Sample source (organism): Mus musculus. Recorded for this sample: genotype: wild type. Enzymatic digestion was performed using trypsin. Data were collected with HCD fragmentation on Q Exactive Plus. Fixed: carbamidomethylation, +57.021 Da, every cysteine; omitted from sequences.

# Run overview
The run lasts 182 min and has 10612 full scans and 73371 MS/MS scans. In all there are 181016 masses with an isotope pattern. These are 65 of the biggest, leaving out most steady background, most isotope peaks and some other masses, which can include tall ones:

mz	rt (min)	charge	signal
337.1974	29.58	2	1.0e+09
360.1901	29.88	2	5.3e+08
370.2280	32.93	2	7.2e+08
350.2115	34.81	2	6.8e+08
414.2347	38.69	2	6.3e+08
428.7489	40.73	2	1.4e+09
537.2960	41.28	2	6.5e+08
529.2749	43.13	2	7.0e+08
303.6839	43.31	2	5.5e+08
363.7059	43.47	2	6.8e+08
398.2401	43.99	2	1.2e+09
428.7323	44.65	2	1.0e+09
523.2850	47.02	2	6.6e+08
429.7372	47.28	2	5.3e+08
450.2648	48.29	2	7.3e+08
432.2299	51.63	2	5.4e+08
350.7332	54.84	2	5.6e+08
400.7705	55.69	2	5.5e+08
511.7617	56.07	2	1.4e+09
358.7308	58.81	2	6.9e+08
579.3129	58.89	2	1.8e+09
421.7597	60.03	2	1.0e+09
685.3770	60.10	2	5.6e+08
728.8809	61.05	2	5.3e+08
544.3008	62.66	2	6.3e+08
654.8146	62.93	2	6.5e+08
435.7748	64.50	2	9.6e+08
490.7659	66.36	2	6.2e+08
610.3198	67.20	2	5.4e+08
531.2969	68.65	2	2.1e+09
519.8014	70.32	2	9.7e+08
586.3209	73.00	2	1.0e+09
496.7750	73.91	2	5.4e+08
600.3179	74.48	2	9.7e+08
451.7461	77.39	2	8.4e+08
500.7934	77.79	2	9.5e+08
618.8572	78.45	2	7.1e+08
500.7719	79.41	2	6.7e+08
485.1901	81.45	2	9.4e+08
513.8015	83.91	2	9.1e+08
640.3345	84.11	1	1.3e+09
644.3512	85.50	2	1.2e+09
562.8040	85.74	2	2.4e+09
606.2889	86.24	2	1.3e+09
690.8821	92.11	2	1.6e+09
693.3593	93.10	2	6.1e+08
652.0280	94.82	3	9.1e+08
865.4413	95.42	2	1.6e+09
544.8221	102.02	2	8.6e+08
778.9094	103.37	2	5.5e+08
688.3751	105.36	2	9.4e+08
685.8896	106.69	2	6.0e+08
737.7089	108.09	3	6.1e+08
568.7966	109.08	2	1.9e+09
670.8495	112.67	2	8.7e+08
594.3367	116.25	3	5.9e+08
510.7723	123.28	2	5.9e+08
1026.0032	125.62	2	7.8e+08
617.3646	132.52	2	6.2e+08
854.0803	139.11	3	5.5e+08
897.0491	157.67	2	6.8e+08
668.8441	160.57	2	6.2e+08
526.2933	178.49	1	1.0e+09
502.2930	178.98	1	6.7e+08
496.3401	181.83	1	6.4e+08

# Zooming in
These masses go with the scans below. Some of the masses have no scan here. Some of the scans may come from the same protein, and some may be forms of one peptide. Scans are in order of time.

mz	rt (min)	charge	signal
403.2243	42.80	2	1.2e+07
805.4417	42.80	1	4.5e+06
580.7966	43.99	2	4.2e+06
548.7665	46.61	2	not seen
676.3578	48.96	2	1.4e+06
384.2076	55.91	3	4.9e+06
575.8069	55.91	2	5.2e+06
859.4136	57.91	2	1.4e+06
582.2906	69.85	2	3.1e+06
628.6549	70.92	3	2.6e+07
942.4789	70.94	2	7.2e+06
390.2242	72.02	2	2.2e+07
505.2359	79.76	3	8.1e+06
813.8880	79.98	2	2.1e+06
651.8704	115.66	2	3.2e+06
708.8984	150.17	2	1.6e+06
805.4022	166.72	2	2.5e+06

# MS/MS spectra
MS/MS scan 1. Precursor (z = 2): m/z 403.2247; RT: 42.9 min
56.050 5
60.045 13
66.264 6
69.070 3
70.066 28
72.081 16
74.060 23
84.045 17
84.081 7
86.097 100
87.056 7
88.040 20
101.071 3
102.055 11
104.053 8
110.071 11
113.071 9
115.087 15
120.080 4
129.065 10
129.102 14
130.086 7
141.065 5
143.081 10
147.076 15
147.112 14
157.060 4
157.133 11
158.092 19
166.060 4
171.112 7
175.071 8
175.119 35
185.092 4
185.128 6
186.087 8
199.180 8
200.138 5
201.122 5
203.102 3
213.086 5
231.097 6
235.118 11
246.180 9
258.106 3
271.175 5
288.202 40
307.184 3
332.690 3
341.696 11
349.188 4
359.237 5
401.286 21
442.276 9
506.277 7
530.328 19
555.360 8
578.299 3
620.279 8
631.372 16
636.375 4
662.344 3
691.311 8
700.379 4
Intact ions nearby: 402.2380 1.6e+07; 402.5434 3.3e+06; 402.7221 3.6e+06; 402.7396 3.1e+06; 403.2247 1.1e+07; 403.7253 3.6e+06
Matches:
- SSTELLR (0.99)
Assignments: {"y1": 175.119, "y2": 288.202, "y3": 401.286, "y4": 530.328, "y5": 631.372, "b2": 175.071, "y1-NH3": 158.092, "y2-NH3": 271.175, "y5-H2O²⁺": 307.184, "b2-H2O": 157.060, "b3-H2O": 258.106, "a1": 60.045, "a2": 147.076, "int TE-CO": 203.102, "int TE-H2O": 213.086, "int TE": 231.097, "T immonium": 74.060, "E-H2O immonium": 84.045, "L/I immonium": 86.097, "E immonium": 102.055}

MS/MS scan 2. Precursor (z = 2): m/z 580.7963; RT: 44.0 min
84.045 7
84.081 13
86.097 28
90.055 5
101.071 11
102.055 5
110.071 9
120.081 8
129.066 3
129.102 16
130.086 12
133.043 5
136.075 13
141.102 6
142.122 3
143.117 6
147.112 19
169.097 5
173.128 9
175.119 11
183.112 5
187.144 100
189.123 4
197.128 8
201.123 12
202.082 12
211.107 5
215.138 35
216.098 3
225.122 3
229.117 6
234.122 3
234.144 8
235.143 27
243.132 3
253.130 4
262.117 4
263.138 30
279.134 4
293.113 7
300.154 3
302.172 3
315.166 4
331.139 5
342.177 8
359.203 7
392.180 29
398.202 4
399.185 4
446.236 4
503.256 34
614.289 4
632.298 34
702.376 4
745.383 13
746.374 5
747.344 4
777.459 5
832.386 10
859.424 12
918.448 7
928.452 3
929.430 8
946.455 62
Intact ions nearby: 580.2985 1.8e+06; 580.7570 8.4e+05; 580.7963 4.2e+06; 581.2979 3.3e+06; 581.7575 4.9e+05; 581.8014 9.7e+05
Matches:
- TISNLEGSPSR (0.99)
Assignments: {"y1": 175.119, "y3": 359.203, "y4": 446.236, "y5": 503.256, "y6": 632.298, "y7": 745.383, "y8": 859.424, "y9": 946.455, "b2": 215.138, "b3": 302.172, "y3-NH3": 342.177, "y6-H2O": 614.289, "y9-H2O": 928.452, "y9-NH3": 929.430, "b2-H2O": 197.128, "b4-H2O": 398.202, "b4-NH3": 399.185, "a2": 187.144, "int IS-CO": 173.128, "int IS-H2O": 183.112, "int IS": 201.123, "int SN": 202.082, "int LE-H2O": 225.122, "int LE": 243.132, "int LEG": 300.154, "int ISN": 315.166, "E-H2O immonium": 84.045, "L/I immonium": 86.097, "E immonium": 102.055}

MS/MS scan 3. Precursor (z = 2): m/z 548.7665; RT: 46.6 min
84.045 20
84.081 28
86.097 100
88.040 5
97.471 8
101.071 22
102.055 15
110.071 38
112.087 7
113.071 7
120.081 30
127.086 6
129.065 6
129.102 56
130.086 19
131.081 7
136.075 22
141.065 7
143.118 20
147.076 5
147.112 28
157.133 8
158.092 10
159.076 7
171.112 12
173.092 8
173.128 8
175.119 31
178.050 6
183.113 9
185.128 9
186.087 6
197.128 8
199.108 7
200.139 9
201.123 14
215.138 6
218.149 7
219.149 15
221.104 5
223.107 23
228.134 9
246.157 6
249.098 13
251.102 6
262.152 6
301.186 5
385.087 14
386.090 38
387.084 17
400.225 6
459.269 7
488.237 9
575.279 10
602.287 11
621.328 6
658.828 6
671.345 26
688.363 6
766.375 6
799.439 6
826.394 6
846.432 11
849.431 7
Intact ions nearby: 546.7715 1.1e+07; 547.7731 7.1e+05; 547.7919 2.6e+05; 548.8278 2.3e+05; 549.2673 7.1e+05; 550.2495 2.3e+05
Matches:
- SYSALSEPSR (0.75)
Assignments: {"y1": 175.119, "y2": 262.152, "y5": 575.279, "y6": 688.363, "y8": 846.432, "b2": 251.102, "y1-NH3": 158.092, "a2": 223.107, "E-H2O immonium": 84.045, "L/I immonium": 86.097, "E immonium": 102.055, "R-NH3 immonium": 112.087, "Y immonium": 136.075}

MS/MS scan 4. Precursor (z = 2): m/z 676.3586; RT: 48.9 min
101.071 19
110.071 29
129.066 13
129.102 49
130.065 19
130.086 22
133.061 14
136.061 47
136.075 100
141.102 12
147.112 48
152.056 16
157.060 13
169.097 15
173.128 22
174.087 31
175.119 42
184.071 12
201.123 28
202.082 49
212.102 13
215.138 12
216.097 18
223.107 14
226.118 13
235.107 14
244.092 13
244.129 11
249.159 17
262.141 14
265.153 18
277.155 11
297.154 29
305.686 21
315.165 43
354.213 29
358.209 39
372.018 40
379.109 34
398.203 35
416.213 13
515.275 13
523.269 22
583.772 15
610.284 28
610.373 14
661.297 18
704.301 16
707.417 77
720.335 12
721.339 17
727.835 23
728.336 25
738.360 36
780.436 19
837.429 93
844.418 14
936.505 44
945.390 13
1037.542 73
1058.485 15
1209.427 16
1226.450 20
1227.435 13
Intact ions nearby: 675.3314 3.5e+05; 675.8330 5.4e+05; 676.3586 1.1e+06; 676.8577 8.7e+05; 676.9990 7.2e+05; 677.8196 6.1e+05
Matches:
- NSLTVVQSSTSTK (0.99)
Assignments: {"y1": 147.112, "y5": 523.269, "y7": 738.360, "y8": 837.429, "y9": 936.505, "y10": 1037.542, "b2": 202.082, "b3": 315.165, "b4": 416.213, "y1-H2O": 129.102, "y1-NH3": 130.086, "y7-NH3": 721.339, "b2-H2O": 184.071, "b3-H2O": 297.154, "b4-H2O": 398.203, "a2": 174.087, "Q immonium": 101.071}

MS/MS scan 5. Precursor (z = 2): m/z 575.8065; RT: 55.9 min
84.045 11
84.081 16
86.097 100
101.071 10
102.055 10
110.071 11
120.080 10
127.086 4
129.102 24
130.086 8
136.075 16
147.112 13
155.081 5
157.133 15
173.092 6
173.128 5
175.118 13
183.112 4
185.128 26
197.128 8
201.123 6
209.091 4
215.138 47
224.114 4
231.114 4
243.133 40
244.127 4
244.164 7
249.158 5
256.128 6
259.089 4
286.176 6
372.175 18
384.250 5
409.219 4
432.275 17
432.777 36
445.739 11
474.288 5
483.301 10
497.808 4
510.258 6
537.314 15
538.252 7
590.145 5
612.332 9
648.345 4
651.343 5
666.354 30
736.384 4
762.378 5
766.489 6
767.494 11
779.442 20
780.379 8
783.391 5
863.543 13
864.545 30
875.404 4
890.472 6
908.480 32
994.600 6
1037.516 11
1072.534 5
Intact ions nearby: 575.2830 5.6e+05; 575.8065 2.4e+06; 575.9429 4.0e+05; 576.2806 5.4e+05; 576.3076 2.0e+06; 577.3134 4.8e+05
Matches:
- LEEIESFRK (0.99)
Assignments: {"y1": 147.112, "y4": 537.314, "y5": 666.354, "y6": 779.442, "y7": 908.480, "y8": 1037.516, "b2": 243.133, "b3": 372.175, "y1-H2O": 129.102, "y1-NH3": 130.086, "y5-H2O": 648.345, "y7-H2O": 890.472, "y7-H2O²⁺": 445.739, "y8-H2O²⁺": 510.258, "a2": 215.138, "E-H2O immonium": 84.045, "K-NH3 immonium": 84.081, "L/I immonium": 86.097, "E immonium": 102.055, "F immonium": 120.080}

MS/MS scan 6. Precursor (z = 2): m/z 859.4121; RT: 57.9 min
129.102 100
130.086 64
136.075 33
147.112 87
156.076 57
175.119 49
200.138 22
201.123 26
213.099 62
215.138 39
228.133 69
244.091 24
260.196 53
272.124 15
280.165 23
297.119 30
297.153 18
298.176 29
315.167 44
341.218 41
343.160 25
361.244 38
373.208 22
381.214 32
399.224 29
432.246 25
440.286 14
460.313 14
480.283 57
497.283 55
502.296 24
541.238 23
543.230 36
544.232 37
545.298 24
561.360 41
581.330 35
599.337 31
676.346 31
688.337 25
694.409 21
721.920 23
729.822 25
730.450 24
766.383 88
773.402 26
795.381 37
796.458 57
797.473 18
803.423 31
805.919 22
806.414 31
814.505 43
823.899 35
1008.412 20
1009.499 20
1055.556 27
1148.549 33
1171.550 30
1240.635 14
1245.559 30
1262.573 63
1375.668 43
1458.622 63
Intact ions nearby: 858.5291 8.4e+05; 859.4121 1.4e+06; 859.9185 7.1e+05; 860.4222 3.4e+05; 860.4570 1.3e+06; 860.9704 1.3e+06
Matches:
- AN[Deamidated]GVLNTEDREEEIK (0.99)
Assignments: {"y1": 147.112, "y2": 260.196, "y6": 803.423, "y9": 1148.549, "y10": 1262.573, "y11": 1375.668, "y11²⁺": 688.337, "y13²⁺": 766.383, "y14²⁺": 823.899, "b3": 244.091, "b4": 343.160, "b13": 1458.622, "b13²⁺": 729.822, "y1-H2O": 129.102, "y1-NH3": 130.086, "y10-NH3": 1245.559, "a4": 315.167, "int N[Deamidated]GV": 272.124, "int REEE": 544.232}

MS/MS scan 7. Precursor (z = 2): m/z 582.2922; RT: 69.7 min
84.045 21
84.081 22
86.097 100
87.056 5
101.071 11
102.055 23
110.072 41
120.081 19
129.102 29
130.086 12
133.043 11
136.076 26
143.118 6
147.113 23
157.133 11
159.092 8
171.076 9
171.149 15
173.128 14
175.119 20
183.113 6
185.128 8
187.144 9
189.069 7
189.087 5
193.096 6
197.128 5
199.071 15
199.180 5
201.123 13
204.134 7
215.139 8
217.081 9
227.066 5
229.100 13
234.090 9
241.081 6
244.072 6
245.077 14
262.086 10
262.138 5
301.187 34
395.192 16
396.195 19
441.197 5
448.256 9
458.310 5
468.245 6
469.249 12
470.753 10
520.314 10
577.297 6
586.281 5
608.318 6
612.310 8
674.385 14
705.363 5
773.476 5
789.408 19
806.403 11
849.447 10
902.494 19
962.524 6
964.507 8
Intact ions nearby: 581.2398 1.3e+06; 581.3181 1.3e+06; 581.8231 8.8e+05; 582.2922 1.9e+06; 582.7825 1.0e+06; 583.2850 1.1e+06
Matches:
- CTLDSEVALR (0.99)
Assignments: {"y1": 175.119, "y4": 458.310, "y6": 674.385, "y7": 789.408, "y8": 902.494, "b2": 262.086, "b2-H2O": 244.072, "a1": 133.043, "a2": 234.090, "E-H2O immonium": 84.045, "L/I immonium": 86.097, "E immonium": 102.055}

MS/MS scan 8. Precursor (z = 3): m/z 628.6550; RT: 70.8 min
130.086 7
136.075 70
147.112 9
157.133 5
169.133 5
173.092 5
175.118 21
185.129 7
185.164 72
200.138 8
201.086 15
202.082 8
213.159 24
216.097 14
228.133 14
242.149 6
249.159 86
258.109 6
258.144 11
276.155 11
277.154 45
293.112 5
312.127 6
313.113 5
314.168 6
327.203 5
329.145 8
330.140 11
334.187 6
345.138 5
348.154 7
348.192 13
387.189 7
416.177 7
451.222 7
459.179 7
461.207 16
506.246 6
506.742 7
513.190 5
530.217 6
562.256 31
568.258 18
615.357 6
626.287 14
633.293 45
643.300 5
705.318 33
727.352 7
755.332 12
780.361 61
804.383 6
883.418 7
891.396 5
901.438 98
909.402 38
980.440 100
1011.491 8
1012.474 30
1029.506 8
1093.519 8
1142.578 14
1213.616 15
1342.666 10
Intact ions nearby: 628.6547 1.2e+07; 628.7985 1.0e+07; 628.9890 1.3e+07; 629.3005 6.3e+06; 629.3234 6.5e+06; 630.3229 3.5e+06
Matches:
- VLNSQEALQPVHYEEK (0.99)
Assignments: {"y1": 147.112, "y2": 276.155, "y4": 568.258, "y5": 705.318, "y6": 804.383, "y7": 901.438, "y7²⁺": 451.222, "y8": 1029.506, "y9": 1142.578, "y10": 1213.616, "y11": 1342.666, "b2": 213.159, "b3": 327.203, "y1-NH3": 130.086, "y2-H2O": 258.144, "y3-H2O": 387.189, "y7-H2O": 883.418, "y8-H2O": 1011.491, "y8-NH3": 1012.474, "y8-H2O²⁺": 506.246, "y8-NH3²⁺": 506.742, "y12-NH3²⁺": 727.352, "a2": 185.164, "int AL-CO": 157.133, "int EA-CO": 173.092, "int AL": 185.129, "int LN-CO": 200.138, "int EA": 201.086, "int NS": 202.082, "int SQ": 216.097, "int LN": 228.133, "int LQ": 242.149, "int QE": 258.109, "int YE": 293.112, "int NSQ-H2O": 312.127, "int EAL": 314.168, "int QEA": 329.145, "int NSQ": 330.140, "int PVH": 334.187, "int SQE": 345.138, "int SQEA": 416.177, "int NSQE": 459.179, "int PVHYE": 626.287, "int PVHYEE": 755.332, "Y immonium": 136.075}
Likely co-fragmented peptide: YLAEFATGNDR/2 at m/z 628.80, with y1 175.118, b2 277.154, b3 348.192, y4 461.207, y5 562.256, y6 633.293, y7 780.361, y8 909.402, y9 980.440, y10 1093.519

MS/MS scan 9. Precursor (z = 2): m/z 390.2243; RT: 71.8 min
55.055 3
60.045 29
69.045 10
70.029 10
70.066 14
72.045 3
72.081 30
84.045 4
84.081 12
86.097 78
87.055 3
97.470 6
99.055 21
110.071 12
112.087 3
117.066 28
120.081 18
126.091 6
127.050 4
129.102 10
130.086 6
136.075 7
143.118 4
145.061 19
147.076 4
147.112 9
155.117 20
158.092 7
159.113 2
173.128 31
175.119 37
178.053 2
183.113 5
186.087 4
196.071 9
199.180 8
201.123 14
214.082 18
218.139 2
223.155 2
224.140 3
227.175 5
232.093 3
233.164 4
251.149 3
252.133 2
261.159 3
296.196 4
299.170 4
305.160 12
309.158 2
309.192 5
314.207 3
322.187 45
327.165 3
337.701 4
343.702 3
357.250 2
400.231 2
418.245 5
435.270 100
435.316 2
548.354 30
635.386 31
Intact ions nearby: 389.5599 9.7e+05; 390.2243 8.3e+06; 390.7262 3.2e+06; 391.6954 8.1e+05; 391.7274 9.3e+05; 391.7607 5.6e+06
Matches:
- GSSLLFR (0.75)
Assignments: {"y1": 175.119, "y2": 322.187, "y3": 435.270, "y4": 548.354, "y5": 635.386, "b2": 145.061, "b3": 232.093, "y1-NH3": 158.092, "y2-NH3": 305.160, "y3-NH3": 418.245, "y5-H2O²⁺": 309.192, "b2-H2O": 127.050, "b3-H2O": 214.082, "b4-H2O": 327.165, "a2": 117.066, "int SL-CO": 173.128, "int SL-H2O": 183.113, "int LL-CO": 199.180, "int SL": 201.123, "int LL": 227.175, "int LF-CO": 233.164, "int LF": 261.159, "int SLL-H2O": 296.196, "int SLL": 314.207, "S immonium": 60.045, "L/I immonium": 86.097, "R-NH3 immonium": 112.087, "F immonium": 120.081}

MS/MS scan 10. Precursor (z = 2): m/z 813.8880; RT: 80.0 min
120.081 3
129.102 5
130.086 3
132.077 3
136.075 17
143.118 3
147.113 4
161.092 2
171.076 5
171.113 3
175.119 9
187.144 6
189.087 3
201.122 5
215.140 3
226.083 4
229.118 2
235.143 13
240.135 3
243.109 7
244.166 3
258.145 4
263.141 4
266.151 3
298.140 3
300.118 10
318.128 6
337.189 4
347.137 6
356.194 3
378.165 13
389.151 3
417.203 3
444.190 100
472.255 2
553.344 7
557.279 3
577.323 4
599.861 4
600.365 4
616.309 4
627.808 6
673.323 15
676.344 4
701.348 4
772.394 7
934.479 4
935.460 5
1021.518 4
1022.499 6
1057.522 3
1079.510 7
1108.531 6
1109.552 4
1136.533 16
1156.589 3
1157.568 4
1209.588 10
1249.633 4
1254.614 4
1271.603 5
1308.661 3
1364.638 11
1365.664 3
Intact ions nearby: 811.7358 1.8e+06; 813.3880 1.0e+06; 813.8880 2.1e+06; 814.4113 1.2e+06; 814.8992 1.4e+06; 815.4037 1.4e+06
Matches:
- YVDLGGSYVGPTQN[Deamidated]R (0.60)
- YVDLGGSYVGPTQ[Deamidated]NR (0.35)
Assignments (best match): {"y1": 175.119, "y5": 616.309, "y6": 673.323, "y7": 772.394, "y8": 935.460, "y9": 1022.499, "y10": 1079.510, "y11": 1136.533, "y12": 1249.633, "y13": 1364.638, "b2": 263.141, "b3": 378.165, "b11": 1108.531, "b12": 1209.588, "a2": 235.143, "Y immonium": 136.075}

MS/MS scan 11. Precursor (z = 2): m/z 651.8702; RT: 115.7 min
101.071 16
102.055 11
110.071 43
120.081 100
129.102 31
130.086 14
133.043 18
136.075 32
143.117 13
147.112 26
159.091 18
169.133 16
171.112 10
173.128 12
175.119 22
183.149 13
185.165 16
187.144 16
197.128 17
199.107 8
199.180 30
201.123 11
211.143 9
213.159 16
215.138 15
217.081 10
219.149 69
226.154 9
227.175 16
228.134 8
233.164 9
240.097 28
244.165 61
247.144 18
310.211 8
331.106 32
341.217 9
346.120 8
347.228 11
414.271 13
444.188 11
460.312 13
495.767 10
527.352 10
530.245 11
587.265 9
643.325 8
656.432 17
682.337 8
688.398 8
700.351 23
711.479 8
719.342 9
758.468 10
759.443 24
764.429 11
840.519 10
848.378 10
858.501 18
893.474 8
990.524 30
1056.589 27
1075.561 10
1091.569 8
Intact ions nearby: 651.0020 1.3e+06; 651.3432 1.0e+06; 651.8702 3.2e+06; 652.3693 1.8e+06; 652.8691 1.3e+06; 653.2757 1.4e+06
Matches:
- VFSEEALIGIPK (0.99)
Assignments: {"y1": 147.112, "y2": 244.165, "y4": 414.271, "y5": 527.352, "y7": 711.479, "y8": 840.519, "y10": 1056.589, "b2": 247.144, "y1-H2O": 129.102, "y1-NH3": 130.086, "y2-H2O": 226.154, "a2": 219.149, "E immonium": 102.055, "F immonium": 120.081}

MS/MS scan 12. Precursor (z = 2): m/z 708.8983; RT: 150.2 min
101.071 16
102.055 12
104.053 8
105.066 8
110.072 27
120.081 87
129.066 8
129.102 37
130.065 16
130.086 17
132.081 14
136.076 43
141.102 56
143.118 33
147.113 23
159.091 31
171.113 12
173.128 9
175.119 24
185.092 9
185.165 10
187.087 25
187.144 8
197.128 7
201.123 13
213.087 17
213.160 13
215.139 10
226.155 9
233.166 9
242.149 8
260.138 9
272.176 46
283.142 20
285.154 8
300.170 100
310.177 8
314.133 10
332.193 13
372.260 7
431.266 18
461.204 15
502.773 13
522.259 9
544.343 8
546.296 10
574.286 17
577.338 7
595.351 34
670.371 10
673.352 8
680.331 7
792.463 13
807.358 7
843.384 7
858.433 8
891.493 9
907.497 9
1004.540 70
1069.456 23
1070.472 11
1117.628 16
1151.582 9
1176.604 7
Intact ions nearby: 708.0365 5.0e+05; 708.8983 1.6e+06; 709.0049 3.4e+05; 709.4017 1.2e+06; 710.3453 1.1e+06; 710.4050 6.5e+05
Matches:
- LWLPDTFIVNAK (0.99)
Assignments: {"y1": 147.113, "y3": 332.193, "y4": 431.266, "y5": 544.343, "y7": 792.463, "y8": 907.497, "y9": 1004.540, "y9²⁺": 502.773, "y10": 1117.628, "b2": 300.170, "y1-H2O": 129.102, "y1-NH3": 130.086, "y2-NH3": 201.123, "a2": 272.176, "int PD-CO": 185.092, "int IV-CO": 185.165, "int PD": 213.087, "int IV": 213.160, "int VNA": 285.154, "int PDT": 314.133, "int PDTF": 461.204, "int PDTFI": 574.286, "int PDTFIV": 673.352, "F immonium": 120.081, "W immonium": 159.091}

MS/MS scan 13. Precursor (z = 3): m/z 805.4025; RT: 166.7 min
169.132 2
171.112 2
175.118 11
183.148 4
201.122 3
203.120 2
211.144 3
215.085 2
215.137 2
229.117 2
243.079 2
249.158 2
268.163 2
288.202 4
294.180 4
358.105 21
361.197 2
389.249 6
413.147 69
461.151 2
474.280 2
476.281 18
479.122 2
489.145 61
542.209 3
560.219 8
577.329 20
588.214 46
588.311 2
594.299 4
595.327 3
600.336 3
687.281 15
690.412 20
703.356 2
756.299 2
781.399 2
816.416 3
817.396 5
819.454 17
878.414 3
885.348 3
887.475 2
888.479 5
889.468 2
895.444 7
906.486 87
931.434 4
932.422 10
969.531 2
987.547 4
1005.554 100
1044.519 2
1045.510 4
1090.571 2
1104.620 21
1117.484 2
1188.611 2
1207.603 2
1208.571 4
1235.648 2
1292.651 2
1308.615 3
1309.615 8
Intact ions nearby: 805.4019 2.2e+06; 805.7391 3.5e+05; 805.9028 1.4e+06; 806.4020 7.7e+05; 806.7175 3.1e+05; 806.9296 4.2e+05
Matches:
- GPFPPVWNPITYLDNNN[Deamidated]LWR (0.50)
- GPFPPVWNPITYLDNN[Deamidated]NLWR (0.35)
Assignments (best match): {"y1": 175.118, "y2": 361.197, "y3": 474.280, "y5": 703.356, "y6": 817.396, "y7": 932.422, "y8": 1045.510, "y9": 1208.571, "y10": 1309.615, "b6": 595.327, "b7": 781.399, "b8": 895.444, "b8-NH3": 878.414, "b11-H2O": 1188.611, "parent²⁺": 1207.603}

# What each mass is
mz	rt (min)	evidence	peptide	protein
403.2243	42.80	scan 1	SSTELLR	Mecr
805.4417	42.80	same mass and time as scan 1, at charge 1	SSTELLR	Mecr
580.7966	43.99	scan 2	TISNLEGSPSR	Erc2
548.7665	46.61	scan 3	SYSALSEPSR (uncertain)	Mecr, if the peptide is right
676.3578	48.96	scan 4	NSLTVVQSSTSTK	Ppp2r5c
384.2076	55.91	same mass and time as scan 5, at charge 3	LEEIESFRK	Erc2
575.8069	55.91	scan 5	LEEIESFRK	Erc2
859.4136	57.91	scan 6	AN[Deamidated]GVLNTEDREEEIK	Erc2
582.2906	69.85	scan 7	CTLDSEVALR	Oxnad1
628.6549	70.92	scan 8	VLNSQEALQPVHYEEK	Maob
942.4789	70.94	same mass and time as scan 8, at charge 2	VLNSQEALQPVHYEEK	Maob
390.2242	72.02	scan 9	GSSLLFR (uncertain)	-
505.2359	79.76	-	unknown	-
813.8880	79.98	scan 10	YVDLGGSYVGPTQN[Deamidated]R (site uncertain)	Maob
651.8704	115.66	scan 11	VFSEEALIGIPK	Mecr
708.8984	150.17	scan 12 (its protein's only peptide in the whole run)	LWLPDTFIVNAK	Gabrd (rests on one peptide)
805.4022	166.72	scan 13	GPFPPVWNPITYLDNNN[Deamidated]LWR (site uncertain)	Maob

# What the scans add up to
- Scans 1 and 11: 2 peptides of Enoyl-[acyl-carrier-protein] reductase, mitochondrial (Mecr, Q9DCS3). These scans cover residues 143-154 and 268-274 of its 373 residues. Scan 3 may belong here too.
- Scans 2, 5 and 6: 3 peptides of ERC protein 2 (Erc2, Q6PH08). These scans cover residues 7-17, 406-420 and 612-620 of its 957 residues.
- Scans 8, 10 and 13: 3 peptides of Amine oxidase [flavin-containing] B (Maob, Q8BW75). These scans cover residues 53-67, 101-120 and 371-386 of its 520 residues.